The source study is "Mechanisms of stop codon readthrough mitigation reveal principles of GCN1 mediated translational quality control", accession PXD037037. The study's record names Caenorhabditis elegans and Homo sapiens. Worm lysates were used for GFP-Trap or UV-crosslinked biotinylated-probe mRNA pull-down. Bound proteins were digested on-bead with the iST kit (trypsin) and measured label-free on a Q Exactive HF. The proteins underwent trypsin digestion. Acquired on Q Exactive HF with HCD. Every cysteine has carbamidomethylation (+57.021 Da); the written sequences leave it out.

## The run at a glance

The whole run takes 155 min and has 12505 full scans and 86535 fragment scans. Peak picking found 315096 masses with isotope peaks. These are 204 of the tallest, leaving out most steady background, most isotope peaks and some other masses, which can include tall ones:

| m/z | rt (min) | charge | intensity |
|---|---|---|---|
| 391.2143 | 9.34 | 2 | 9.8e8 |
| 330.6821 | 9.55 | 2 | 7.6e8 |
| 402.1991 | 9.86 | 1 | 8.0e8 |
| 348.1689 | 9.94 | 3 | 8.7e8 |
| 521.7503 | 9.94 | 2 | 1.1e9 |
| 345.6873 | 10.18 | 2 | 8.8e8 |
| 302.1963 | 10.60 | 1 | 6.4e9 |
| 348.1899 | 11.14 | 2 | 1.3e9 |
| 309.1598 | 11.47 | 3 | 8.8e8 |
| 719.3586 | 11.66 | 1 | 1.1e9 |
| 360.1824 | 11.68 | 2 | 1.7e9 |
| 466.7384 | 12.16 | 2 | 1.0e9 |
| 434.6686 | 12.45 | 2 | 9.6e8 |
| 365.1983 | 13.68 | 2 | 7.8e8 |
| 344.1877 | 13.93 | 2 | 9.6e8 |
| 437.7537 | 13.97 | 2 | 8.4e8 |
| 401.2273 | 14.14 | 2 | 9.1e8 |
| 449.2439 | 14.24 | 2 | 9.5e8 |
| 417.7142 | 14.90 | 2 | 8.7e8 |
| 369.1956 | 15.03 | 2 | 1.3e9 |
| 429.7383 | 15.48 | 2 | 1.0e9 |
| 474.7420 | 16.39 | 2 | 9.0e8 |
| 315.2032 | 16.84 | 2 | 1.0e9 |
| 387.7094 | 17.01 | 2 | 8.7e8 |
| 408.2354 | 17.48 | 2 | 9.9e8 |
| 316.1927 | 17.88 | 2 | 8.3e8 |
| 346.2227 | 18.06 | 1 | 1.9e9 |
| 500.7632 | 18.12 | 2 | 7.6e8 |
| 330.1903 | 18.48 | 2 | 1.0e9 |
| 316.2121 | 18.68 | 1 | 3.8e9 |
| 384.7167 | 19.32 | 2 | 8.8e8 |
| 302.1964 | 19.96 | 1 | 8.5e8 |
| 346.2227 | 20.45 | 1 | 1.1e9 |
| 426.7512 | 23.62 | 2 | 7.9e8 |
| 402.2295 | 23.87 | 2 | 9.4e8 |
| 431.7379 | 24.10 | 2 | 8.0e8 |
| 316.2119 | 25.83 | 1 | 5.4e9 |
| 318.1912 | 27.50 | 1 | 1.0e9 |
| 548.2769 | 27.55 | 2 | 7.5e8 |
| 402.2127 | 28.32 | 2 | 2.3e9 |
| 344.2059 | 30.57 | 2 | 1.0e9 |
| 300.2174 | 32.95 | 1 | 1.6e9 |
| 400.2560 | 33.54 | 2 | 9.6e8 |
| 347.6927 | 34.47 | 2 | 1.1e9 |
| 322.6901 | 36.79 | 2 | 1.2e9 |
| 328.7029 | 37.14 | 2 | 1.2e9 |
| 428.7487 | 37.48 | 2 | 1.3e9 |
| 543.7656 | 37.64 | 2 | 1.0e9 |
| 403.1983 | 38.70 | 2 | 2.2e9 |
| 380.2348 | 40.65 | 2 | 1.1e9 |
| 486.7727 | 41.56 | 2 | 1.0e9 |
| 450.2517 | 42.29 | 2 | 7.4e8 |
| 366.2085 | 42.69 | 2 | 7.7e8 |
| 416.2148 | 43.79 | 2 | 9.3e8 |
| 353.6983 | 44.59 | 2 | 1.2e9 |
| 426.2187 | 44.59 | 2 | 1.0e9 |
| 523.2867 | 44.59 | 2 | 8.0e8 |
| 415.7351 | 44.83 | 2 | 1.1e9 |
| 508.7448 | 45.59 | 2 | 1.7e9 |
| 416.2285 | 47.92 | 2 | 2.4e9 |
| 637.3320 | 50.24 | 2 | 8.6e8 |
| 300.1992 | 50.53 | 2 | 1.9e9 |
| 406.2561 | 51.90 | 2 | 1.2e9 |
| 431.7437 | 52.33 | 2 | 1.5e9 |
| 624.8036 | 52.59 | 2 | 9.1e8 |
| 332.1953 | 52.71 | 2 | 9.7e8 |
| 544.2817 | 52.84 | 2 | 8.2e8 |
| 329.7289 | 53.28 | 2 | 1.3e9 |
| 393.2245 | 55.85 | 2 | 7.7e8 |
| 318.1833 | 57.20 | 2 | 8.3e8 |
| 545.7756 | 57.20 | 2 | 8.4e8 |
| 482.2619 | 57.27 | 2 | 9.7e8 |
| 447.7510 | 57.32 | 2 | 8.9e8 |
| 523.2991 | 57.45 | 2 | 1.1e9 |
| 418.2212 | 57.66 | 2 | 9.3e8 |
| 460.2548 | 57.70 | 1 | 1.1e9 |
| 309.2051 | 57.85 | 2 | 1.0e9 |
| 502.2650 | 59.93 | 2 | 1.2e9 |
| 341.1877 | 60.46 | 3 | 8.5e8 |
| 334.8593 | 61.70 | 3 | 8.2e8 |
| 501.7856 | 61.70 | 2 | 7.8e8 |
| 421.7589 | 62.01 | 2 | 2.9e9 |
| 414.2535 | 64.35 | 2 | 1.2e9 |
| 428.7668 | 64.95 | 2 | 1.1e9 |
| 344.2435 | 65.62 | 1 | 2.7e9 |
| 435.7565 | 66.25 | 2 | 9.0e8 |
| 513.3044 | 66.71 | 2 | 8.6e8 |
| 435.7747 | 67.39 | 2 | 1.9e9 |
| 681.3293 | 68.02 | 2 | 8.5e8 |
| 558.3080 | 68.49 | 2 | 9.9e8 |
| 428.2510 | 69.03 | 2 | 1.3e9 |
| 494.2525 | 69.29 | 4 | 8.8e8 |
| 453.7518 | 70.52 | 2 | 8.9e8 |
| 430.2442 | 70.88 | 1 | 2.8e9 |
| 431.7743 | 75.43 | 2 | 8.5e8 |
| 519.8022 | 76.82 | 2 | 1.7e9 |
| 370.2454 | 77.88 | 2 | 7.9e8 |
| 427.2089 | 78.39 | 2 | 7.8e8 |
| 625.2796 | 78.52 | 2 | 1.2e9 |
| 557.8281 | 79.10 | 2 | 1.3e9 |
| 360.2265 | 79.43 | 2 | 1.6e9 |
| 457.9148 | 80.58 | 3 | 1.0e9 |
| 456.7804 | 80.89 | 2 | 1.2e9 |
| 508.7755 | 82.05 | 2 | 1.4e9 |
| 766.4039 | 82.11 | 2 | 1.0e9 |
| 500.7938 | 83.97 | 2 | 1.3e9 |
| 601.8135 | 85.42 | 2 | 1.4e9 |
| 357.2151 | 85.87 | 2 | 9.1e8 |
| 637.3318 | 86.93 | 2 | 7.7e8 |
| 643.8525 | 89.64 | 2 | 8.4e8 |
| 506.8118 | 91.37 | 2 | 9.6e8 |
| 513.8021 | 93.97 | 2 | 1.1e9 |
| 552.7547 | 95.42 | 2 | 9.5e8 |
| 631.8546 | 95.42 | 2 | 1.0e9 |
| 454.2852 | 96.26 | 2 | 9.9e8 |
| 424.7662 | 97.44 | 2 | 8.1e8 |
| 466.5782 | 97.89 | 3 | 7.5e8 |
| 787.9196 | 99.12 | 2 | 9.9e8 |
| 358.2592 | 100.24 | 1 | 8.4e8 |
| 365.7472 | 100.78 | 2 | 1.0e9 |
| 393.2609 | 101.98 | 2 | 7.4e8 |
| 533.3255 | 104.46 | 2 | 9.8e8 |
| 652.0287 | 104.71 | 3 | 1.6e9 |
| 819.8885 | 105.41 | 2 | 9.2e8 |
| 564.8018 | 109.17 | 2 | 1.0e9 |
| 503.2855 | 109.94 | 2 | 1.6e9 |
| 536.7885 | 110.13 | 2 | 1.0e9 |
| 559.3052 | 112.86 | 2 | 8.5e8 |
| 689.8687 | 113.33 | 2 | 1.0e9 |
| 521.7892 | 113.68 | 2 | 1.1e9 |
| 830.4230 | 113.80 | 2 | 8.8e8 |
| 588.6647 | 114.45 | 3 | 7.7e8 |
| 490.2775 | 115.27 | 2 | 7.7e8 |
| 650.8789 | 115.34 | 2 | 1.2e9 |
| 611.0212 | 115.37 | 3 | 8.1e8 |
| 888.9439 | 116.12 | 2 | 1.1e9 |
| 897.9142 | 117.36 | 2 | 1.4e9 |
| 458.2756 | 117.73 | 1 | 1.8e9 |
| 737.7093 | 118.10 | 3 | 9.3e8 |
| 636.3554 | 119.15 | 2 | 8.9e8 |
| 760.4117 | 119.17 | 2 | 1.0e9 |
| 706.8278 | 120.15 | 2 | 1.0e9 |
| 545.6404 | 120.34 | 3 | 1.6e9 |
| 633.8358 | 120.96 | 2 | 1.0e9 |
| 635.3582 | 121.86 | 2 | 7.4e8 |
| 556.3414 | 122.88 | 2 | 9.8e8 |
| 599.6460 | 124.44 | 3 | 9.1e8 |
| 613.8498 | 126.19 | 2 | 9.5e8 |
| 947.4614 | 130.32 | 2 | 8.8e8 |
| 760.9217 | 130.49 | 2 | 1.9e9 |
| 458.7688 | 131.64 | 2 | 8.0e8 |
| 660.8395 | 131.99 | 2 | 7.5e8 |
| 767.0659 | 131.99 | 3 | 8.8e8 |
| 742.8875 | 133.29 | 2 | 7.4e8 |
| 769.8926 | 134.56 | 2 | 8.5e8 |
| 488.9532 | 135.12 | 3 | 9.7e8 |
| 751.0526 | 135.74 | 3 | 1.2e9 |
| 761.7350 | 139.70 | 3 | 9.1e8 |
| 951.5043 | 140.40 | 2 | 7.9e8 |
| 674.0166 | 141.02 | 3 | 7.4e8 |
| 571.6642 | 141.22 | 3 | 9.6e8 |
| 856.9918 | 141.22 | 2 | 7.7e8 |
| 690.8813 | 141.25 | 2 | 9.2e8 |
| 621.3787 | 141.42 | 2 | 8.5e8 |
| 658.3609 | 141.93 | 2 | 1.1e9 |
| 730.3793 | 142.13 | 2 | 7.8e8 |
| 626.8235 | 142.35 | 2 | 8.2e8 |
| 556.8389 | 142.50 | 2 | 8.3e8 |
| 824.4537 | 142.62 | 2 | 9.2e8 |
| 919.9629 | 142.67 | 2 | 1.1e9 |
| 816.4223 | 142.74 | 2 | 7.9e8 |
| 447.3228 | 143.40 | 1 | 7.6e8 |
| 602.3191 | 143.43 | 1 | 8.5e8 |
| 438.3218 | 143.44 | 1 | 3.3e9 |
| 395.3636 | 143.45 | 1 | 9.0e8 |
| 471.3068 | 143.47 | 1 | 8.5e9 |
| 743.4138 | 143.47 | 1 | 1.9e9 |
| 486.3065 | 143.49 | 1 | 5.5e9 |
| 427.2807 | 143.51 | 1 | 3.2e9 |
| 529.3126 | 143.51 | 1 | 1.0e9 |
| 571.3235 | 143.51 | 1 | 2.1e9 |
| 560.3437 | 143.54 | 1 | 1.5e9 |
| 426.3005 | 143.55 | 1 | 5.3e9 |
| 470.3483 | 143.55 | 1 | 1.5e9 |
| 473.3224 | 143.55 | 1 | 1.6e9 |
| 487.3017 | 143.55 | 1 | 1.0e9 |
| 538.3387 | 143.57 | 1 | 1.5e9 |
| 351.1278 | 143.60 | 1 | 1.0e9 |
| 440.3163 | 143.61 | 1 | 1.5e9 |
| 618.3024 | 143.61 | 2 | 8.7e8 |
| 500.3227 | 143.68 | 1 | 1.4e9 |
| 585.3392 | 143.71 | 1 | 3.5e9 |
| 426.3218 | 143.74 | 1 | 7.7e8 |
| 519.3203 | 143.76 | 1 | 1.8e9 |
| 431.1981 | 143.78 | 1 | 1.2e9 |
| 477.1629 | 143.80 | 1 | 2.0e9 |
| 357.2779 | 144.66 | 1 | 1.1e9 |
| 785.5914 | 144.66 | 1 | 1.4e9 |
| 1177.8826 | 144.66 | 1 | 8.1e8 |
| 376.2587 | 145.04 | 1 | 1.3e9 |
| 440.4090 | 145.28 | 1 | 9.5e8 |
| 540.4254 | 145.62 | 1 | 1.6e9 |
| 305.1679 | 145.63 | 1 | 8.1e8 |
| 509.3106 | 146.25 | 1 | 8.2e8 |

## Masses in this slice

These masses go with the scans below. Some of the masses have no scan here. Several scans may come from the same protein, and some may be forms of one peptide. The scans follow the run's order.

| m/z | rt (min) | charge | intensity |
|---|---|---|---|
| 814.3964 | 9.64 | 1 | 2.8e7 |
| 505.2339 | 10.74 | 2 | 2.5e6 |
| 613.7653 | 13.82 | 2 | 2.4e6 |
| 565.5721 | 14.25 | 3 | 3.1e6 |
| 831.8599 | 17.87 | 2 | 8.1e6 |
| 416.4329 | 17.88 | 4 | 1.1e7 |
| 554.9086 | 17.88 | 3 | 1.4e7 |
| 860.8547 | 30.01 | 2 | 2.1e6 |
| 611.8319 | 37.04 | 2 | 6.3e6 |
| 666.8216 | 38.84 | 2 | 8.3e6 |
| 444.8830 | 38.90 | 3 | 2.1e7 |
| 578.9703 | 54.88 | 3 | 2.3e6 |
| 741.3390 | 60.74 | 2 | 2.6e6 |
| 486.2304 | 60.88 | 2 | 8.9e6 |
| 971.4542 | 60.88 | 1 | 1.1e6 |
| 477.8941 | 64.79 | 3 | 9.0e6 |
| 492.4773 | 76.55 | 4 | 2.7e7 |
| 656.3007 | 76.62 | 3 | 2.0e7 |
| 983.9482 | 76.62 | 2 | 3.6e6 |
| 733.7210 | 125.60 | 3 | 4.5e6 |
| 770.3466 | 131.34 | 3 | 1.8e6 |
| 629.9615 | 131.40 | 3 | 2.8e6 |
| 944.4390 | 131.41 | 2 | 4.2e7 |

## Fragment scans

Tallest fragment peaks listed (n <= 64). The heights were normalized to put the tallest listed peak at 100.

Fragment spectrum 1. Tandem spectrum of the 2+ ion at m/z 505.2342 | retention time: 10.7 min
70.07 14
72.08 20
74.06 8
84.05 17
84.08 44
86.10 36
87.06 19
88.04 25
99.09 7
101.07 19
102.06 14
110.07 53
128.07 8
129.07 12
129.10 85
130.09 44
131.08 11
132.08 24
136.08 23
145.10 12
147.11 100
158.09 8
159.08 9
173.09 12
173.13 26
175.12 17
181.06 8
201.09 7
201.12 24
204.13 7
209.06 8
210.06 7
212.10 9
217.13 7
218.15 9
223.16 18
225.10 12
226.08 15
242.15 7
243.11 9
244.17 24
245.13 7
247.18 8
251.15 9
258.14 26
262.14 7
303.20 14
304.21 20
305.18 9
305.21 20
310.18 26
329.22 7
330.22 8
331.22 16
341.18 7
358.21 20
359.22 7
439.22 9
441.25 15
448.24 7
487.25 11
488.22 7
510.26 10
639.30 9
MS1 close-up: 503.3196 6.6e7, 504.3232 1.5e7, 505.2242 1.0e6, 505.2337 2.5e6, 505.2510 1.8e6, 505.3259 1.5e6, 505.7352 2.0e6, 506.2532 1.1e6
Top candidate: NQQEAEYK, 99%
What each peak is:
70.07 14 ?
72.08 20 ?
74.06 8 ?
84.05 17 immonium E-18
84.08 44 immonium K-17
86.10 36 ?
87.06 19 a1
88.04 25 ?
99.09 7 ?
101.07 19 immonium Q
102.06 14 immonium E
110.07 53 ?
128.07 8 ?
129.07 12 ?
129.10 85 y1-18
130.09 44 y1-17
131.08 11 ?
132.08 24 ?
136.08 23 immonium Y
145.10 12 ?
147.11 100 y1
158.09 8 ?
159.08 9 ?
173.09 12 ?
173.13 26 ?
175.12 17 ?
181.06 8 ?
201.09 7 ?
201.12 24 ?
204.13 7 ?
209.06 8 ?
210.06 7 ?
212.10 9 ?
217.13 7 ?
218.15 9 ?
223.16 18 ?
225.10 12 b2-18
226.08 15 b2-17
242.15 7 ?
243.11 9 b2
244.17 24 ?
245.13 7 ?
247.18 8 ?
251.15 9 ?
258.14 26 ?
262.14 7 ?
303.20 14 ?
304.21 20 ?
305.18 9 ?
305.21 20 ?
310.18 26 y2
329.22 7 ?
330.22 8 ?
331.22 16 ?
341.18 7 ?
358.21 20 ?
359.22 7 ?
439.22 9 y3
441.25 15 ?
448.24 7 ?
487.25 11 ?
488.22 7 ?
510.26 10 y4
639.30 9 y5

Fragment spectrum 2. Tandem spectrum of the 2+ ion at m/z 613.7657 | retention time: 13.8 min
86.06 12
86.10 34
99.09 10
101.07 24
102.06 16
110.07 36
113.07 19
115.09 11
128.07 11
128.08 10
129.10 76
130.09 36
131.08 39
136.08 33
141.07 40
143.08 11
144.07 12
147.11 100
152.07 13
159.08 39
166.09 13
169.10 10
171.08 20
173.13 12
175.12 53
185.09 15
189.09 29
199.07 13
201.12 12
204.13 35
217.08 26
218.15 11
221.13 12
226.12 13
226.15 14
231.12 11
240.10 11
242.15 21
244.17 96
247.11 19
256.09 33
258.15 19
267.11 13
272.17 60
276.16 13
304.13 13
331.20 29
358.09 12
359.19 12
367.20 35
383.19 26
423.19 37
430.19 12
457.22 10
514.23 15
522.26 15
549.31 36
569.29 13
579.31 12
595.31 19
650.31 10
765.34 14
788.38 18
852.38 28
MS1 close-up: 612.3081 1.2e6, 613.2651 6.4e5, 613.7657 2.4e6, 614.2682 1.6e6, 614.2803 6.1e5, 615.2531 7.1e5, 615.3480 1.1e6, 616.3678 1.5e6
Top candidate: GTDTSDQVM[+15.9949]EK, 99%
What each peak is:
86.06 12 ?
86.10 34 ?
99.09 10 ?
101.07 24 immonium Q
102.06 16 immonium E
110.07 36 ?
113.07 19 ?
115.09 11 ?
128.07 11 ?
128.08 10 ?
129.10 76 y1-18
130.09 36 y1-17
131.08 39 a2
136.08 33 ?
141.07 40 b2-18
143.08 11 ?
144.07 12 ?
147.11 100 y1
152.07 13 ?
159.08 39 b2
166.09 13 ?
169.10 10 ?
171.08 20 ?
173.13 12 ?
175.12 53 ?
185.09 15 ?
189.09 29 ?
199.07 13 ?
201.12 12 ?
204.13 35 ?
217.08 26 ?
218.15 11 ?
221.13 12 ?
226.12 13 ?
226.15 14 ?
231.12 11 ?
240.10 11 ?
242.15 21 ?
244.17 96 ?
247.11 19 ?
256.09 33 b3-18
258.15 19 y2-18
267.11 13 ?
272.17 60 ?
276.16 13 y2
304.13 13 ?
331.20 29 ?
358.09 12 ?
359.19 12 y3-64
367.20 35 ?
383.19 26 ?
423.19 37 y3
430.19 12 int SDQV
457.22 10 ?
514.23 15 ?
522.26 15 y4
549.31 36 ?
569.29 13 ?
579.31 12 ?
595.31 19 ?
650.31 10 y5
765.34 14 y6
788.38 18 y7-64
852.38 28 y7

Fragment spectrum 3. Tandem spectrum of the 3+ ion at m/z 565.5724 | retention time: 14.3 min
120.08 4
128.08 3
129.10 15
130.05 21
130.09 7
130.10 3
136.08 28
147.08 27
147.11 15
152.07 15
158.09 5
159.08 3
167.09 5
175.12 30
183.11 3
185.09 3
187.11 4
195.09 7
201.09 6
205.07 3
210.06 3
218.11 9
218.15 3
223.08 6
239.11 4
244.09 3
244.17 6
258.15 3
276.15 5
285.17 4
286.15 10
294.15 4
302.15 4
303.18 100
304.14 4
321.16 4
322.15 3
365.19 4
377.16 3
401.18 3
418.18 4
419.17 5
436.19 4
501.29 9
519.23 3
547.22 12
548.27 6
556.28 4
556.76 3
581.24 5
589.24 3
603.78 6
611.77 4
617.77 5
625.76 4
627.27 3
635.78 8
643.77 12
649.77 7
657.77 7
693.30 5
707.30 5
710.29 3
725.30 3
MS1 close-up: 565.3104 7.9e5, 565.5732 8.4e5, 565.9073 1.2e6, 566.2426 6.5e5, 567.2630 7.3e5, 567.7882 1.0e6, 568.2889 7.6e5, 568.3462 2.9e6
Top candidate: M[+15.9949]RDQYEQH[+15.9949]GHYAQ, 35%; M[+15.9949]RDQYEQHGH[+15.9949]YAQ, 35%; anything else, 30%
The site of the modification is ambiguous.
What each peak is, taking the likeliest candidate:
120.08 4 ?
128.08 3 ?
129.10 15 ?
130.05 21 y1-17
130.09 7 ?
130.10 3 ?
136.08 28 immonium Y
147.08 27 y1
147.11 15 ?
152.07 15 ?
158.09 5 ?
159.08 3 ?
167.09 5 ?
175.12 30 ?
183.11 3 ?
185.09 3 ?
187.11 4 ?
195.09 7 ?
201.09 6 y2-17
205.07 3 ?
210.06 3 ?
218.11 9 y2
218.15 3 ?
223.08 6 ?
239.11 4 ?
244.09 3 ?
244.17 6 ?
258.15 3 ?
276.15 5 a2
285.17 4 ?
286.15 10 ?
294.15 4 ?
302.15 4 ?
303.18 100 ?
304.14 4 b2
321.16 4 ?
322.15 3 ?
365.19 4 ?
377.16 3 ?
401.18 3 ?
418.18 4 ?
419.17 5 b3
436.19 4 ?
501.29 9 ?
519.23 3 ?
547.22 12 ?
548.27 6 ?
556.28 4 ?
556.76 3 ?
581.24 5 ?
589.24 3 b9^2
603.78 6 ?
611.77 4 ?
617.77 5 ?
625.76 4 ?
627.27 3 ?
635.78 8 ?
643.77 12 ?
649.77 7 ?
657.77 7 b10^2
693.30 5 ?
707.30 5 ?
710.29 3 b5
725.30 3 ?

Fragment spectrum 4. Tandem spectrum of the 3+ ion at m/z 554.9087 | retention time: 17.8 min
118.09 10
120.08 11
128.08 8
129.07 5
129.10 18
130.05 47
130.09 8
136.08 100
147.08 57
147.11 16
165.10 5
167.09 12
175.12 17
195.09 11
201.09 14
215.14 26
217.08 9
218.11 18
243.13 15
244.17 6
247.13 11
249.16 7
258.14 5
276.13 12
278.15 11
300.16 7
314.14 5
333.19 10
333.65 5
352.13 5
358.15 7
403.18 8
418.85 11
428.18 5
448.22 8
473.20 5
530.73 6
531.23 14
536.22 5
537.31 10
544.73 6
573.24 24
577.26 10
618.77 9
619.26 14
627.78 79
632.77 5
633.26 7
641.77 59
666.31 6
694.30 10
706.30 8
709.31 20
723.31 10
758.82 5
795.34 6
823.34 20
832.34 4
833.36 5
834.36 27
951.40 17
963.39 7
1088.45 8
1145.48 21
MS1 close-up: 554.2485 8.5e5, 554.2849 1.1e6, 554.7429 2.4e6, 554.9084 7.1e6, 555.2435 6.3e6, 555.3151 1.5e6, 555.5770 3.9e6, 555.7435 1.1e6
Top candidate: MRDQYEQHGHYAQ, 99%
What each peak is:
118.09 10 ?
120.08 11 ?
128.08 8 ?
129.07 5 y1-18
129.10 18 ?
130.05 47 y1-17
130.09 8 ?
136.08 100 immonium Y
147.08 57 y1
147.11 16 ?
165.10 5 ?
167.09 12 int HG-28
175.12 17 ?
195.09 11 int HG
201.09 14 y2-17
215.14 26 ?
217.08 9 ?
218.11 18 y2
243.13 15 ?
244.17 6 ?
247.13 11 ?
249.16 7 ?
258.14 5 ?
276.13 12 ?
278.15 11 ?
300.16 7 ?
314.14 5 ?
333.19 10 ?
333.65 5 ?
352.13 5 ?
358.15 7 int GHY
403.18 8 b3
418.85 11 ?
428.18 5 ?
448.22 8 ?
473.20 5 ?
530.73 6 ?
531.23 14 b4
536.22 5 b8-17^2
537.31 10 ?
544.73 6 b8^2
573.24 24 b9^2
577.26 10 ?
618.77 9 ?
619.26 14 ?
627.78 79 ?
632.77 5 b10-18^2
633.26 7 b10-17^2
641.77 59 b10^2
666.31 6 a5
694.30 10 b5
706.30 8 ?
709.31 20 ?
723.31 10 b11^2
758.82 5 b12^2
795.34 6 a6
823.34 20 b6
832.34 4 ?
833.36 5 ?
834.36 27 ?
951.40 17 b7
963.39 7 ?
1088.45 8 b8
1145.48 21 b9

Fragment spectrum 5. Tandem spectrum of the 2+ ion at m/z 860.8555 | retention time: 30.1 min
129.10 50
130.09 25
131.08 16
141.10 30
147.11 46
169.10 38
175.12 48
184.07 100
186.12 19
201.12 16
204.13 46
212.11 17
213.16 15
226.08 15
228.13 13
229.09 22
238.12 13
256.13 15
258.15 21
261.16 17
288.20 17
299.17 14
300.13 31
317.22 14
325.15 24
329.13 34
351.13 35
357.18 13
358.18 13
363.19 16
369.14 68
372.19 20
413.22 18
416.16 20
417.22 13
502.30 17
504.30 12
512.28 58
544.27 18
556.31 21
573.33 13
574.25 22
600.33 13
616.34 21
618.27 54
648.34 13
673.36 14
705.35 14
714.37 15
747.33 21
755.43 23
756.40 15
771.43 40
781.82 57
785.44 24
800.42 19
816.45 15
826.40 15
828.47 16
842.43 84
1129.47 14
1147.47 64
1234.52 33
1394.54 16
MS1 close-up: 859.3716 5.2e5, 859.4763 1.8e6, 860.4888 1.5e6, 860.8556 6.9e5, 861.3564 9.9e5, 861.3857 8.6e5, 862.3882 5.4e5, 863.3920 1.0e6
Top candidate: SAPACSPTSDEPDSDGK, 99%
What each peak is:
129.10 50 y1-18
130.09 25 y1-17
131.08 16 a2
141.10 30 ?
147.11 46 y1
169.10 38 ?
175.12 48 ?
184.07 100 ?
186.12 19 y2-18
201.12 16 ?
204.13 46 y2
212.11 17 ?
213.16 15 ?
226.08 15 ?
228.13 13 a3
229.09 22 ?
238.12 13 b3-18
256.13 15 b3
258.15 21 ?
261.16 17 ?
288.20 17 ?
299.17 14 ?
300.13 31 ?
317.22 14 ?
325.15 24 ?
329.13 34 int PAC
351.13 35 ?
357.18 13 ?
358.18 13 ?
363.19 16 ?
369.14 68 ?
372.19 20 ?
413.22 18 ?
416.16 20 int PACS
417.22 13 ?
502.30 17 ?
504.30 12 ?
512.28 58 ?
544.27 18 ?
556.31 21 ?
573.33 13 ?
574.25 22 y11^2
600.33 13 ?
616.34 21 ?
618.27 54 y6
648.34 13 ?
673.36 14 ?
705.35 14 ?
714.37 15 ?
747.33 21 y7
755.43 23 ?
756.40 15 ?
771.43 40 ?
781.82 57 y15^2
785.44 24 ?
800.42 19 ?
816.45 15 ?
826.40 15 ?
828.47 16 ?
842.43 84 ?
1129.47 14 y11-18
1147.47 64 y11
1234.52 33 y12
1394.54 16 y13

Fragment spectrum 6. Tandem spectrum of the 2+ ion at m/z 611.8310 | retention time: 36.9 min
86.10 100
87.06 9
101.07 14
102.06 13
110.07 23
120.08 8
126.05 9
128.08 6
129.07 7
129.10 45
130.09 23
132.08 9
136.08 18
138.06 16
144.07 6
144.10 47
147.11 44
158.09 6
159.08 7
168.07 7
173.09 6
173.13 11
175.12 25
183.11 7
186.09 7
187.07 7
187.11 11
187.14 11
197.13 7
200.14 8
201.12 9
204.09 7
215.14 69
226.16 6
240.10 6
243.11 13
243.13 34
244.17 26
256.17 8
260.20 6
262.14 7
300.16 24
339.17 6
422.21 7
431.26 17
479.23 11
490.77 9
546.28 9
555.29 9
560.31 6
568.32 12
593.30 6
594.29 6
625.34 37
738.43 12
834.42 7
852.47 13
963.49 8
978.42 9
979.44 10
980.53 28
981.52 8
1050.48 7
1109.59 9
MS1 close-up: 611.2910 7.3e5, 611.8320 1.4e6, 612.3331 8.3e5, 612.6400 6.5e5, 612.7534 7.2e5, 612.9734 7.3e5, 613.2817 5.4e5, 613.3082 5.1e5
Top candidate: IEGANIGHGNIK, 99%
What each peak is:
86.10 100 immonium L/I
87.06 9 immonium N
101.07 14 int GA-28
102.06 13 immonium E
110.07 23 immonium H
120.08 8 ?
126.05 9 ?
128.08 6 ?
129.07 7 int GA
129.10 45 y1-18
130.09 23 y1-17
132.08 9 ?
136.08 18 ?
138.06 16 ?
144.07 6 ?
144.10 47 ?
147.11 44 y1
158.09 6 ?
159.08 7 int EG-28
168.07 7 ?
173.09 6 ?
173.13 11 ?
175.12 25 ?
183.11 7 ?
186.09 7 ?
187.07 7 int EG
187.11 11 ?
187.14 11 ?
197.13 7 ?
200.14 8 ?
201.12 9 ?
204.09 7 ?
215.14 69 a2
226.16 6 ?
240.10 6 ?
243.11 13 int GAN
243.13 34 b2
244.17 26 ?
256.17 8 ?
260.20 6 y2
262.14 7 ?
300.16 24 b3
339.17 6 ?
422.21 7 ?
431.26 17 y4
479.23 11 ?
490.77 9 y10^2
546.28 9 y11-18^2
555.29 9 y11^2
560.31 6 ?
568.32 12 y5
593.30 6 ?
594.29 6 ?
625.34 37 y6
738.43 12 y7
834.42 7 ?
852.47 13 y8
963.49 8 ?
978.42 9 ?
979.44 10 ?
980.53 28 y10
981.52 8 ?
1050.48 7 ?
1109.59 9 y11

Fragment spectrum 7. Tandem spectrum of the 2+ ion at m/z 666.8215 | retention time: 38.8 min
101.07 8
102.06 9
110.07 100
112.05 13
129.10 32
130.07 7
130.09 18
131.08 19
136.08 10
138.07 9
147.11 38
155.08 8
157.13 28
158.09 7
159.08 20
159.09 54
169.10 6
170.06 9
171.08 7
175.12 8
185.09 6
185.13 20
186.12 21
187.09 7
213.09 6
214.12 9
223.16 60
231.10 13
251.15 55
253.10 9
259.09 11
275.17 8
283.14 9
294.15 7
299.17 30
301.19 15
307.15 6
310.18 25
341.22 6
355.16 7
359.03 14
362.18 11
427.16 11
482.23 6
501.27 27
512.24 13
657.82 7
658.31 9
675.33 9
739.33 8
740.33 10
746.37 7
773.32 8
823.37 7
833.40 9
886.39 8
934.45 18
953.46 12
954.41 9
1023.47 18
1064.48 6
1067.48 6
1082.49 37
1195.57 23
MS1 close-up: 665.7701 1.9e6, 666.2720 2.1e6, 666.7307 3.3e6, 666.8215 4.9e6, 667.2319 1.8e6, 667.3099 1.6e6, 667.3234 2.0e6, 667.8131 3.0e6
Top candidate: HLEGERWDYK, 99%
What each peak is:
101.07 8 ?
102.06 9 immonium E
110.07 100 immonium H
112.05 13 ?
129.10 32 y1-18
130.07 7 ?
130.09 18 y1-17
131.08 19 ?
136.08 10 immonium Y
138.07 9 ?
147.11 38 y1
155.08 8 ?
157.13 28 ?
158.09 7 ?
159.08 20 ?
159.09 54 immonium W
169.10 6 ?
170.06 9 ?
171.08 7 ?
175.12 8 ?
185.09 6 ?
185.13 20 ?
186.12 21 ?
187.09 7 ?
213.09 6 ?
214.12 9 ?
223.16 60 a2
231.10 13 ?
251.15 55 b2
253.10 9 ?
259.09 11 ?
275.17 8 ?
283.14 9 ?
294.15 7 ?
299.17 30 ?
301.19 15 ?
307.15 6 ?
310.18 25 y2
341.22 6 ?
355.16 7 ?
359.03 14 ?
362.18 11 b3-18
427.16 11 ?
482.23 6 ?
501.27 27 ?
512.24 13 b8^2
657.82 7 precursor-18^2
658.31 9 precursor-17^2
675.33 9 ?
739.33 8 ?
740.33 10 ?
746.37 7 ?
773.32 8 ?
823.37 7 ?
833.40 9 ?
886.39 8 ?
934.45 18 ?
953.46 12 y7
954.41 9 ?
1023.47 18 b8
1064.48 6 y8-18
1067.48 6 ?
1082.49 37 y8
1195.57 23 y9

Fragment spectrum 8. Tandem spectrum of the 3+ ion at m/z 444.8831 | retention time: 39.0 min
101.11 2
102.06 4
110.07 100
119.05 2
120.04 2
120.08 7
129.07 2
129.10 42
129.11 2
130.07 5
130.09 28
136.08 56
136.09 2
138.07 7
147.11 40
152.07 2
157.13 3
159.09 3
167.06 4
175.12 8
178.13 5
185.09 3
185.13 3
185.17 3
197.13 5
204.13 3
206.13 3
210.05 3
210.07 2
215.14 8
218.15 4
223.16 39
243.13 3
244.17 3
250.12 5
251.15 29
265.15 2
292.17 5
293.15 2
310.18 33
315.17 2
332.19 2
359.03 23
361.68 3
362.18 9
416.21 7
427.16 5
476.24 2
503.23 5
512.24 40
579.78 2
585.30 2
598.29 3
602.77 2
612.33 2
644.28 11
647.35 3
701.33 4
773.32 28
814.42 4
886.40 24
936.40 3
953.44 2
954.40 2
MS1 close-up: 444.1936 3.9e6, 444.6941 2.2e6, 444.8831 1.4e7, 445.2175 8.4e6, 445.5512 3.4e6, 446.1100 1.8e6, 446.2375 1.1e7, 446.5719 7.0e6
Same neutral mass as scan 7, at another charge and at about the same time. Recurring here: scan 7's b2, b8^2, y1 and y2.
Top candidate: HLEGERWDYK, 99%
What each peak is:
101.11 2 immonium K
102.06 4 immonium E
110.07 100 immonium H
119.05 2 ?
120.04 2 ?
120.08 7 ?
129.07 2 ?
129.10 42 y1-18
129.11 2 immonium R
130.07 5 ?
130.09 28 y1-17
136.08 56 immonium Y
136.09 2 ?
138.07 7 ?
147.11 40 y1
152.07 2 ?
157.13 3 ?
159.09 3 immonium W
167.06 4 ?
175.12 8 ?
178.13 5 ?
185.09 3 ?
185.13 3 ?
185.17 3 ?
197.13 5 ?
204.13 3 ?
206.13 3 ?
210.05 3 ?
210.07 2 ?
215.14 8 int LE-28
218.15 4 ?
223.16 39 a2
243.13 3 int LE
244.17 3 ?
250.12 5 ?
251.15 29 b2
265.15 2 ?
292.17 5 y2-18
293.15 2 y2-17
310.18 33 y2
315.17 2 ?
332.19 2 ?
359.03 23 ?
361.68 3 b6^2
362.18 9 b3-18
416.21 7 ?
427.16 5 ?
476.24 2 ?
503.23 5 b8-18^2
512.24 40 b8^2
579.78 2 ?
585.30 2 ?
598.29 3 y9^2
602.77 2 ?
612.33 2 ?
644.28 11 ?
647.35 3 ?
701.33 4 ?
773.32 28 ?
814.42 4 ?
886.40 24 ?
936.40 3 ?
953.44 2 ?
954.40 2 ?

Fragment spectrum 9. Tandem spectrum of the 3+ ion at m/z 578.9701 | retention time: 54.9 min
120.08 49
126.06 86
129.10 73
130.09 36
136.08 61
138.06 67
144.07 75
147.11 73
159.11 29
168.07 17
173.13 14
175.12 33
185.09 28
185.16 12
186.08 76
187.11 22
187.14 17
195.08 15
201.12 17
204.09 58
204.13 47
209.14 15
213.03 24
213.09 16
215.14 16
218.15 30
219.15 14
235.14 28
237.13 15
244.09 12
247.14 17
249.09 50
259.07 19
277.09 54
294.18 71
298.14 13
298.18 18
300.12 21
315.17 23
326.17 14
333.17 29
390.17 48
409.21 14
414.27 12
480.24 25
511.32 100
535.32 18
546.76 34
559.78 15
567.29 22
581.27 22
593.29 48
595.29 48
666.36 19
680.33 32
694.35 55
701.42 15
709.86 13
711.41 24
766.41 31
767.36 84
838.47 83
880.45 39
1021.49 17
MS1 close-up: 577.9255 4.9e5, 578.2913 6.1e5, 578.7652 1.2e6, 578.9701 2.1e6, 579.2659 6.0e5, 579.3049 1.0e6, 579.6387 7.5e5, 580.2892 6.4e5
Top candidate: ITNEHVPTEPPVAK plus O-linked sugar of composition HexNAc1 (+203.079 Da), site not determined, 90%
What each peak is:
120.08 49 ?
126.06 86 ?
129.10 73 y1-18
130.09 36 y1-17
136.08 61 ?
138.06 67 ox HexNAc fragment
144.07 75 ox HexNAc fragment
147.11 73 y1
159.11 29 y3^2
168.07 17 ox HexNAc-2H2O
173.13 14 ?
175.12 33 ?
185.09 28 ?
185.16 12 ?
186.08 76 ox HexNAc-H2O
187.11 22 ?
187.14 17 a2
195.08 15 ?
201.12 17 y2-17
204.09 58 ox HexNAc
204.13 47 ?
209.14 15 ?
213.03 24 ?
213.09 16 ?
215.14 16 b2
218.15 30 y2
219.15 14 ?
235.14 28 ?
237.13 15 ?
244.09 12 ?
247.14 17 ?
249.09 50 ?
259.07 19 ?
277.09 54 ?
294.18 71 int PPV
298.14 13 ?
298.18 18 int VPT
300.12 21 ?
315.17 23 ?
326.17 14 ?
333.17 29 ?
390.17 48 ?
409.21 14 ?
414.27 12 y4
480.24 25 ?
511.32 100 y5
535.32 18 ?
546.76 34 ?
559.78 15 b10^2
567.29 22 a5
581.27 22 ?
593.29 48 ?
595.29 48 b5
666.36 19 a6
680.33 32 ?
694.35 55 b6
701.42 15 ?
709.86 13 y13^2
711.41 24 ?
766.41 31 Y0^2
767.36 84 ?
838.47 83 y8
880.45 39 ?
1021.49 17 b9

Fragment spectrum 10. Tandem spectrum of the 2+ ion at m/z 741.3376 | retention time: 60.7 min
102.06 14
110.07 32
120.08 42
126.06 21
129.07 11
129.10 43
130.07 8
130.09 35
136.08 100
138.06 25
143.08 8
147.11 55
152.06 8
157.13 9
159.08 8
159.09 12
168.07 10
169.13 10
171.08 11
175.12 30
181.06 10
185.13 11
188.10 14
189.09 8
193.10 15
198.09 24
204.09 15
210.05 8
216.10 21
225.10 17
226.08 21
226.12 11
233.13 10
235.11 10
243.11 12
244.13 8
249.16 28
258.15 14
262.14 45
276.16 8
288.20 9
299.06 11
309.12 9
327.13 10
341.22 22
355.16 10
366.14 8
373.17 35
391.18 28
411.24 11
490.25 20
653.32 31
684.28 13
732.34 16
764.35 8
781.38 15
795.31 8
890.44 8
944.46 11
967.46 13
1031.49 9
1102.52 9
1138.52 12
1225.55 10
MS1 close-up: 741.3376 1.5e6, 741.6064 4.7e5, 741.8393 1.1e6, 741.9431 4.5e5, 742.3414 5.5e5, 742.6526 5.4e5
Top candidate: QNTGNWQYVEDK, 99%
What each peak is:
102.06 14 immonium E
110.07 32 ?
120.08 42 ?
126.06 21 ?
129.07 11 ?
129.10 43 y1-18
130.07 8 ?
130.09 35 y1-17
136.08 100 immonium Y
138.06 25 ?
143.08 8 ?
147.11 55 y1
152.06 8 ?
157.13 9 ?
159.08 8 int TG
159.09 12 immonium W
168.07 10 ?
169.13 10 ?
171.08 11 ?
175.12 30 ?
181.06 10 ?
185.13 11 ?
188.10 14 int NT-28
189.09 8 ?
193.10 15 ?
198.09 24 int NT-18
204.09 15 ?
210.05 8 ?
216.10 21 int NT
225.10 17 b2-18
226.08 21 b2-17
226.12 11 ?
233.13 10 ?
235.11 10 ?
243.11 12 b2
244.13 8 y2-18
249.16 28 ?
258.15 14 ?
262.14 45 y2
276.16 8 ?
288.20 9 ?
299.06 11 ?
309.12 9 ?
327.13 10 b3-17
341.22 22 ?
355.16 10 ?
366.14 8 ?
373.17 35 y3-18
391.18 28 y3
411.24 11 ?
490.25 20 y4
653.32 31 y5
684.28 13 b6-17
732.34 16 precursor-18^2
764.35 8 y6-17
781.38 15 y6
795.31 8 ?
890.44 8 ?
944.46 11 ?
967.46 13 y7
1031.49 9 ?
1102.52 9 ?
1138.52 12 y9
1225.55 10 ?

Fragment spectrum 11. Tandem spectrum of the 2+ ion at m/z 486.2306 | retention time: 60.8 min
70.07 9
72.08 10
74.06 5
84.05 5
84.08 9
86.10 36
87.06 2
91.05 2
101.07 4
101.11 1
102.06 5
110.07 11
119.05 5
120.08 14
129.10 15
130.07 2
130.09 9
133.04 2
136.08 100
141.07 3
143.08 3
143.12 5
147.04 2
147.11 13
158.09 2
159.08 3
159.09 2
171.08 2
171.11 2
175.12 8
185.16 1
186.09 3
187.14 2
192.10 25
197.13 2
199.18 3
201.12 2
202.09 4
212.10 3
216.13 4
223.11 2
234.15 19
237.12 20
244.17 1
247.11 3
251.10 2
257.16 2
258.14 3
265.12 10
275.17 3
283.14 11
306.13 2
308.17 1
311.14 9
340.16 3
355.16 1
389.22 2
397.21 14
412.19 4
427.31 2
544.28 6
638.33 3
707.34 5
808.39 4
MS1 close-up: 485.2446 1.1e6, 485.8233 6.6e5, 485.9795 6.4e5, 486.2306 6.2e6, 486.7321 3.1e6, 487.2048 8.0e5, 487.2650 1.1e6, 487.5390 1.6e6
Top candidate: YTYFYSK, 95%
What each peak is:
70.07 9 ?
72.08 10 ?
74.06 5 immonium T
84.05 5 ?
84.08 9 immonium K-17
86.10 36 ?
87.06 2 ?
91.05 2 ?
101.07 4 ?
101.11 1 immonium K
102.06 5 ?
110.07 11 ?
119.05 5 ?
120.08 14 immonium F
129.10 15 y1-18
130.07 2 ?
130.09 9 y1-17
133.04 2 ?
136.08 100 immonium Y
141.07 3 ?
143.08 3 ?
143.12 5 ?
147.04 2 ?
147.11 13 y1
158.09 2 ?
159.08 3 ?
159.09 2 ?
171.08 2 ?
171.11 2 ?
175.12 8 ?
185.16 1 ?
186.09 3 ?
187.14 2 ?
192.10 25 ?
197.13 2 ?
199.18 3 ?
201.12 2 ?
202.09 4 ?
212.10 3 ?
216.13 4 y2-18
223.11 2 int YS-28
234.15 19 y2
237.12 20 a2
244.17 1 ?
247.11 3 b2-18
251.10 2 int YS
257.16 2 ?
258.14 3 ?
265.12 10 b2
275.17 3 ?
283.14 11 int YF-28
306.13 2 ?
308.17 1 ?
311.14 9 int YF
340.16 3 ?
355.16 1 ?
389.22 2 ?
397.21 14 y3
412.19 4 int TYF
427.31 2 ?
544.28 6 y4
638.33 3 ?
707.34 5 y5
808.39 4 y6

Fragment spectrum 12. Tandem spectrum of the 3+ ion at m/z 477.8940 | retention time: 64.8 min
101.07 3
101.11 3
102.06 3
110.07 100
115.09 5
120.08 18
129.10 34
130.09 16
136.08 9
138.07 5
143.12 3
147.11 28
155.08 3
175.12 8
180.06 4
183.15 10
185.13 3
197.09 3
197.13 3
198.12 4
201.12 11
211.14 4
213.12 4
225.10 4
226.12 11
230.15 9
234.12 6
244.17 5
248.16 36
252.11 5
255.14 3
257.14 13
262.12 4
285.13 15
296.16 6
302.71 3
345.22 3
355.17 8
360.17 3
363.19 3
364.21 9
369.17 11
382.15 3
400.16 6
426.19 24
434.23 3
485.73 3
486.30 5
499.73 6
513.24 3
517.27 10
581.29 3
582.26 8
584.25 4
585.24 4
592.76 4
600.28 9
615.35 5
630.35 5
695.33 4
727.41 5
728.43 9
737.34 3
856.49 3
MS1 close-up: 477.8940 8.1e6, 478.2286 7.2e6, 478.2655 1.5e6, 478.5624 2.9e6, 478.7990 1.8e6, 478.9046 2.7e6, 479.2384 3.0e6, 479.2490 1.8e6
Top candidate: HFDLSHNFADTK, 99%
What each peak is:
101.07 3 ?
101.11 3 immonium K
102.06 3 ?
110.07 100 immonium H
115.09 5 ?
120.08 18 immonium F
129.10 34 y1-18
130.09 16 y1-17
136.08 9 ?
138.07 5 ?
143.12 3 ?
147.11 28 y1
155.08 3 ?
175.12 8 ?
180.06 4 ?
183.15 10 ?
185.13 3 ?
197.09 3 ?
197.13 3 ?
198.12 4 ?
201.12 11 int LS
211.14 4 ?
213.12 4 ?
225.10 4 int SH
226.12 11 ?
230.15 9 y2-18
234.12 6 int NF-28
244.17 5 ?
248.16 36 y2
252.11 5 int HN
255.14 3 ?
257.14 13 a2
262.12 4 int NF
285.13 15 b2
296.16 6 ?
302.71 3 ?
345.22 3 ?
355.17 8 ?
360.17 3 b6-18^2
363.19 3 y3
364.21 9 ?
369.17 11 b6^2
382.15 3 b3-18
400.16 6 b3
426.19 24 b7^2
434.23 3 y4
485.73 3 ?
486.30 5 ?
499.73 6 b8^2
513.24 3 b4
517.27 10 ?
581.29 3 y5
582.26 8 b5-18
584.25 4 b10-17^2
585.24 4 ?
592.76 4 b10^2
600.28 9 b5
615.35 5 ?
630.35 5 ?
695.33 4 y6
727.41 5 ?
728.43 9 ?
737.34 3 b6
856.49 3 ?

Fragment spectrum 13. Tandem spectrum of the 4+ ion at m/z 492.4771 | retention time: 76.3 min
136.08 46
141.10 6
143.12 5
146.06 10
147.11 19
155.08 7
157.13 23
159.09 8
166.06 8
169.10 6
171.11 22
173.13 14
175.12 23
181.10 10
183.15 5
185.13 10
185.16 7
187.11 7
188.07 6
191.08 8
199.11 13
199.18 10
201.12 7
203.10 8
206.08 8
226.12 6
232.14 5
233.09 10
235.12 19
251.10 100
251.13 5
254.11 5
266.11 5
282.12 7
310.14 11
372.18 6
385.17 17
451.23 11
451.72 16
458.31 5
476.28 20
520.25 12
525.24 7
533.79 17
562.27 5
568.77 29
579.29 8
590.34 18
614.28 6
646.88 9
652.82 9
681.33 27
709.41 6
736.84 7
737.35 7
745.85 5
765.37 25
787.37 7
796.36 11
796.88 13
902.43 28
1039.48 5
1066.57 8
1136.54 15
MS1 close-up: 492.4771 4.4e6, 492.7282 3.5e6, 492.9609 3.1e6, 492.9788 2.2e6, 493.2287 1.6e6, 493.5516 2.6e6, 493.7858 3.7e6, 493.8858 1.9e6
Top candidate: DYPTEGPAPHHWQFER, 99%
What each peak is:
136.08 46 immonium Y
141.10 6 int PA-28
143.12 5 ?
146.06 10 ?
147.11 19 ?
155.08 7 int GP
157.13 23 ?
159.09 8 immonium W
166.06 8 ?
169.10 6 int PA
171.11 22 int PT-28
173.13 14 ?
175.12 23 y1
181.10 10 int PT-18
183.15 5 ?
185.13 10 ?
185.16 7 ?
187.11 7 ?
188.07 6 ?
191.08 8 ?
199.11 13 int PT
199.18 10 ?
201.12 7 ?
203.10 8 ?
206.08 8 ?
226.12 6 y3^2
232.14 5 ?
233.09 10 ?
235.12 19 int PH
251.10 100 a2
251.13 5 ?
254.11 5 ?
266.11 5 ?
282.12 7 ?
310.14 11 ?
372.18 6 int PHH
385.17 17 int PTEG
451.23 11 y3
451.72 16 y6^2
458.31 5 ?
476.28 20 ?
520.25 12 y7^2
525.24 7 ?
533.79 17 ?
562.27 5 y4-17
568.77 29 y8^2
579.29 8 y4
590.34 18 ?
614.28 6 ?
646.88 9 ?
652.82 9 y10^2
681.33 27 y11^2
709.41 6 ?
736.84 7 y12-18^2
737.35 7 ?
745.85 5 y12^2
765.37 25 y5
787.37 7 y13-18^2
796.36 11 ?
796.88 13 ?
902.43 28 y6
1039.48 5 y7
1066.57 8 ?
1136.54 15 y8

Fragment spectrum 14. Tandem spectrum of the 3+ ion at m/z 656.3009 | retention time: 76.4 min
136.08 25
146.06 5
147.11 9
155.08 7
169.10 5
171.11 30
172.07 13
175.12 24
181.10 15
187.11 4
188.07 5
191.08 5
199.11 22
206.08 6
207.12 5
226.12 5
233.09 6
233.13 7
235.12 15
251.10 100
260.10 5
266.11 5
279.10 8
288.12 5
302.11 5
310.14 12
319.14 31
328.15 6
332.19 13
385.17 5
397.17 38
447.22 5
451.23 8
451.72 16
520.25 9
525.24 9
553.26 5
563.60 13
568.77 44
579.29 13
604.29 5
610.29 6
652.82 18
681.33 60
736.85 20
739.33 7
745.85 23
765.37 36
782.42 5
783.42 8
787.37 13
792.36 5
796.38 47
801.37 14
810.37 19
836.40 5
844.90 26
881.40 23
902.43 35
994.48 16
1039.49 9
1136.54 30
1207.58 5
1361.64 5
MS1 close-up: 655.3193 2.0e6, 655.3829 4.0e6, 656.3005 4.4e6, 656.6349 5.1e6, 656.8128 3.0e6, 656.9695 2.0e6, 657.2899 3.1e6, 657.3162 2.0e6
The same neutral mass as scan 13, at another charge and at about the same time. The peaks in common include that scan's y6^2, y7, y7^2, y8, y8^2, y10^2, y11^2 and y12^2.
Top candidate: DYPTEGPAPHHWQFER, 99%
What each peak is:
136.08 25 immonium Y
146.06 5 ?
147.11 9 ?
155.08 7 int GP
169.10 5 int PA
171.11 30 int PT-28
172.07 13 ?
175.12 24 y1
181.10 15 int PT-18
187.11 4 ?
188.07 5 ?
191.08 5 ?
199.11 22 int PT
206.08 6 ?
207.12 5 int PH-28
226.12 5 y3^2
233.09 6 ?
233.13 7 ?
235.12 15 int PH
251.10 100 a2
260.10 5 ?
266.11 5 ?
279.10 8 b2
288.12 5 int TEG
302.11 5 ?
310.14 12 int PTE-18
319.14 31 ?
328.15 6 int PTE
332.19 13 ?
385.17 5 int PTEG
397.17 38 ?
447.22 5 ?
451.23 8 y3
451.72 16 y6^2
520.25 9 y7^2
525.24 9 ?
553.26 5 int PTEGPA
563.60 13 y14^3
568.77 44 y8^2
579.29 13 y4
604.29 5 y9^2
610.29 6 ?
652.82 18 y10^2
681.33 60 y11^2
736.85 20 y12-18^2
739.33 7 ?
745.85 23 y12^2
765.37 36 y5
782.42 5 ?
783.42 8 ?
787.37 13 y13-18^2
792.36 5 ?
796.38 47 y13^2
801.37 14 ?
810.37 19 ?
836.40 5 ?
844.90 26 y14^2
881.40 23 ?
902.43 35 y6
994.48 16 ?
1039.49 9 y7
1136.54 30 y8
1207.58 5 y9
1361.64 5 y11

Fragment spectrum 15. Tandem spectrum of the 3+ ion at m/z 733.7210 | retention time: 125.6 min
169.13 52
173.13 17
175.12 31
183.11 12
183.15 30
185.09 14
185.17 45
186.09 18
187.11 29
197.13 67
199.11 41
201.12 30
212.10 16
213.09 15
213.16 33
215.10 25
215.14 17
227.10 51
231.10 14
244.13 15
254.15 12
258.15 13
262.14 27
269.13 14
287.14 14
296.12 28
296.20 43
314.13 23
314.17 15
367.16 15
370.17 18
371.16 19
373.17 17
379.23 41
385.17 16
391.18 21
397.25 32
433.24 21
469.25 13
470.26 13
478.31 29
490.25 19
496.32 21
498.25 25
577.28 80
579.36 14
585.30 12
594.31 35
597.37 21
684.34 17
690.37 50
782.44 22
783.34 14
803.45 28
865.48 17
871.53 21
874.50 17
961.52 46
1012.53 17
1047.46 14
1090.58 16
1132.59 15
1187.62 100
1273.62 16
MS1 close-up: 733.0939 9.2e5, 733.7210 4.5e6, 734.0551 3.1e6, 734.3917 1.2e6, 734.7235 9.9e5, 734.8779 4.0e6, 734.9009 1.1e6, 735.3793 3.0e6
Top candidate: PVVTVTGQTEPESALISVEDK, 99%
What each peak is:
169.13 52 a2
173.13 17 int VT-28
175.12 31 ?
183.11 12 int VT-18
183.15 30 ?
185.09 14 ?
185.17 45 ?
186.09 18 int GQ
187.11 29 int SV
197.13 67 b2
199.11 41 int EP-28
201.12 30 int VT
212.10 16 ?
213.09 15 int TE-18
213.16 33 ?
215.10 25 ?
215.14 17 ?
227.10 51 int EP
231.10 14 int TE
244.13 15 y2-18
254.15 12 ?
258.15 13 int VTG
262.14 27 y2
269.13 14 int TGQ-18
287.14 14 int TGQ
296.12 28 int PES-18
296.20 43 b3
314.13 23 int PES
314.17 15 ?
367.16 15 ?
370.17 18 ?
371.16 19 ?
373.17 17 y3-18
379.23 41 b4-18
385.17 16 int PESA
391.18 21 y3
397.25 32 b4
433.24 21 ?
469.25 13 ?
470.26 13 ?
478.31 29 b5-18
490.25 19 y4
496.32 21 b5
498.25 25 int PESAL
577.28 80 y5
579.36 14 b6-18
585.30 12 y11-18^2
594.31 35 y11^2
597.37 21 b6
684.34 17 ?
690.37 50 y6
782.44 22 b8
783.34 14 ?
803.45 28 y7
865.48 17 b9-18
871.53 21 ?
874.50 17 y8
961.52 46 y9
1012.53 17 b10
1047.46 14 ?
1090.58 16 y10
1132.59 15 ?
1187.62 100 y11
1273.62 16 ?

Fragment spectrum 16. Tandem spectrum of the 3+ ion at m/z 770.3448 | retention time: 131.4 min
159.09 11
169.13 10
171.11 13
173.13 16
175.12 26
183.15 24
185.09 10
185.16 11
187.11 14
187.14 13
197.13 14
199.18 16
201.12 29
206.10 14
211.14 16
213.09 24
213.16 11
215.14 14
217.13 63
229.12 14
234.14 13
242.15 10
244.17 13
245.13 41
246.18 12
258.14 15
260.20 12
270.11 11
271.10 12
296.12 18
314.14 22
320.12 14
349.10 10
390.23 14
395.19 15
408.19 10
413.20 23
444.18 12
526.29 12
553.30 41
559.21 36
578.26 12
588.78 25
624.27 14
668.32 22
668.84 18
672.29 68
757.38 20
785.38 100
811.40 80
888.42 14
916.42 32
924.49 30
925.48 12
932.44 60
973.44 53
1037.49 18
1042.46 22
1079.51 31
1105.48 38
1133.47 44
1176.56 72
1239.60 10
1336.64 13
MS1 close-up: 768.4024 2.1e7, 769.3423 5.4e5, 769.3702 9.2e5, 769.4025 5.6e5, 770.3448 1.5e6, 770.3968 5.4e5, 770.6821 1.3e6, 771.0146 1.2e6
Top candidate: DGRDDIIMGCPFYTDYGSVK, 99%
What each peak is:
159.09 11 ?
169.13 10 ?
171.11 13 ?
173.13 16 ?
175.12 26 ?
183.15 24 ?
185.09 10 ?
185.16 11 ?
187.11 14 y4-17^2
187.14 13 ?
197.13 14 ?
199.18 16 ?
201.12 29 int DI-28
206.10 14 ?
211.14 16 ?
213.09 24 ?
213.16 11 ?
215.14 14 ?
217.13 63 int PF-28
229.12 14 int DI
234.14 13 ?
242.15 10 ?
244.17 13 ?
245.13 41 int PF
246.18 12 y2
258.14 15 ?
260.20 12 ?
270.11 11 ?
271.10 12 b5-18^2
296.12 18 ?
314.14 22 ?
320.12 14 ?
349.10 10 int MGC
390.23 14 y4
395.19 15 ?
408.19 10 int PFY
413.20 23 ?
444.18 12 b4
526.29 12 ?
553.30 41 y5
559.21 36 b5
578.26 12 ?
588.78 25 y10^2
624.27 14 int PFYTD
668.32 22 y6
668.84 18 ?
672.29 68 b6
757.38 20 a7
785.38 100 b7
811.40 80 ?
888.42 14 a8
916.42 32 b8
924.49 30 ?
925.48 12 ?
932.44 60 y8
973.44 53 b9
1037.49 18 ?
1042.46 22 ?
1079.51 31 y9
1105.48 38 a10
1133.47 44 b10
1176.56 72 y10
1239.60 10 ?
1336.64 13 ?

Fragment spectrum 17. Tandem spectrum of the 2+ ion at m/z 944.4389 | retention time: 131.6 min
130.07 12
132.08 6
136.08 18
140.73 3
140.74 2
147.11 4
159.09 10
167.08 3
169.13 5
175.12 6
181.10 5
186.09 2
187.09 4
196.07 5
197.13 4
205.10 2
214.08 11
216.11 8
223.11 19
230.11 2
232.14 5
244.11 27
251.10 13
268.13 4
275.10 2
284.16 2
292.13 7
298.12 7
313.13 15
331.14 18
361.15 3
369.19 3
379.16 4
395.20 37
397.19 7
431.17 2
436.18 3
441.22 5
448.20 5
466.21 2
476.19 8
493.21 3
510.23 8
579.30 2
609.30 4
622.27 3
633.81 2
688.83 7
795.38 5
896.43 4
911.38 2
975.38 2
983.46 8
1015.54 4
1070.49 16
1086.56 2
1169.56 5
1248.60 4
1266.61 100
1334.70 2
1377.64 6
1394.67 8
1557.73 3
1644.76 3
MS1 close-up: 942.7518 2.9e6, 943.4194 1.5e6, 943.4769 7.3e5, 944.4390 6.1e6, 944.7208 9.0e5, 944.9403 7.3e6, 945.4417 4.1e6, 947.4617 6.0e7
Top candidate: GWSYQPVSSTWVDYGR, 99%
What each peak is:
130.07 12 ?
132.08 6 ?
136.08 18 immonium Y
140.73 3 ?
140.74 2 ?
147.11 4 ?
159.09 10 immonium W
167.08 3 ?
169.13 5 int PV-28
175.12 6 y1
181.10 5 ?
186.09 2 ?
187.09 4 ?
196.07 5 ?
197.13 4 int PV
205.10 2 ?
214.08 11 ?
216.11 8 a2
223.11 19 int SY-28
230.11 2 ?
232.14 5 y2
244.11 27 b2
251.10 13 int SY
268.13 4 ?
275.10 2 ?
284.16 2 int PVS
292.13 7 int YQ
298.12 7 ?
313.13 15 b3-18
331.14 18 b3
361.15 3 ?
369.19 3 ?
379.16 4 int SYQ
395.20 37 y3
397.19 7 ?
431.17 2 ?
436.18 3 ?
441.22 5 ?
448.20 5 ?
466.21 2 ?
476.19 8 b4-18
493.21 3 ?
510.23 8 y4
579.30 2 ?
609.30 4 y5
622.27 3 b5
633.81 2 y11^2
688.83 7 y12-18^2
795.38 5 y6
896.43 4 y7
911.38 2 ?
975.38 2 ?
983.46 8 y8
1015.54 4 ?
1070.49 16 y9
1086.56 2 ?
1169.56 5 y10
1248.60 4 y11-18
1266.61 100 y11
1334.70 2 ?
1377.64 6 y12-17
1394.67 8 y12
1557.73 3 y13
1644.76 3 y14

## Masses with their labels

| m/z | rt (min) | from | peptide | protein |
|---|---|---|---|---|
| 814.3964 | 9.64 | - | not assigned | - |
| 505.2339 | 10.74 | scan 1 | NQQEAEYK | ubxn-3 |
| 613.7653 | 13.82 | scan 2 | GTDTSDQVM[+15.9949]EK | ubxn-3 |
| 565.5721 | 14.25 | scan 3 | M[+15.9949]RDQYEQH[+15.9949]GHYAQ (only a guess) | ndub-5, if the peptide is right |
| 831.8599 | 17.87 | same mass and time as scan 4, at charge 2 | MRDQYEQHGHYAQ | ndub-5 |
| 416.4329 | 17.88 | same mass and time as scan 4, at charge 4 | MRDQYEQHGHYAQ | ndub-5 |
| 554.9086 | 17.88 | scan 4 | MRDQYEQHGHYAQ | ndub-5 |
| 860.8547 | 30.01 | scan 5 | SAPACSPTSDEPDSDGK | pat-2 |
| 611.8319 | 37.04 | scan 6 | IEGANIGHGNIK | pat-2 |
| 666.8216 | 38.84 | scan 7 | HLEGERWDYK | ndub-5 |
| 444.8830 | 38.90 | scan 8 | HLEGERWDYK | ndub-5 |
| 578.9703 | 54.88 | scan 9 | ITNEHVPTEPPVAK plus O-linked sugar of composition HexNAc1 (+203.079 Da), site not determined | pat-2 |
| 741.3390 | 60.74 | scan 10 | QNTGNWQYVEDK | pat-2 |
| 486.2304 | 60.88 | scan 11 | YTYFYSK | pat-2 |
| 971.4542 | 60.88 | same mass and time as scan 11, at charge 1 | YTYFYSK | pat-2 |
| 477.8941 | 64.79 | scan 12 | HFDLSHNFADTK | ubxn-3 |
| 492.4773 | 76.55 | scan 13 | DYPTEGPAPHHWQFER | ndub-5 |
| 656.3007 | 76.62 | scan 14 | DYPTEGPAPHHWQFER | ndub-5 |
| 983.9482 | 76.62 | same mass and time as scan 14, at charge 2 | DYPTEGPAPHHWQFER | ndub-5 |
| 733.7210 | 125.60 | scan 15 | PVVTVTGQTEPESALISVEDK | pat-2 |
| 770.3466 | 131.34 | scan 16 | DGRDDIIMGCPFYTDYGSVK | pat-2 |
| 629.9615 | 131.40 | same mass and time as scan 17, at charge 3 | GWSYQPVSSTWVDYGR | ndub-5 |
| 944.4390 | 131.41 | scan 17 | GWSYQPVSSTWVDYGR | ndub-5 |

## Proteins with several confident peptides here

- Scans 1, 2 and 12: 3 peptides of UBX domain-containing protein 3 (ubxn-3, H2L056). These scans cover residues 430-440, 470-477 and 590-601 of its 613 residues.
- Scans 4, 7, 8, 13, 14 and 17: 4 peptides of NADH dehydrogenase [ubiquinone] 1 beta subcomplex subunit 5, mitochondrial (ndub-5, H2KYV1). These scans cover residues 84-99, 143-168 and 174-186 of its 186 residues. Scan 3 may belong here too.
- Scans 5, 6, 9, 10, 11, 15 and 16: 7 peptides of Integrin alpha pat-2 (pat-2, P34446). These scans cover residues 143-149, 315-334, 427-438, 475-495, 717-733, 900-913 and 966-977 of its 1226 residues.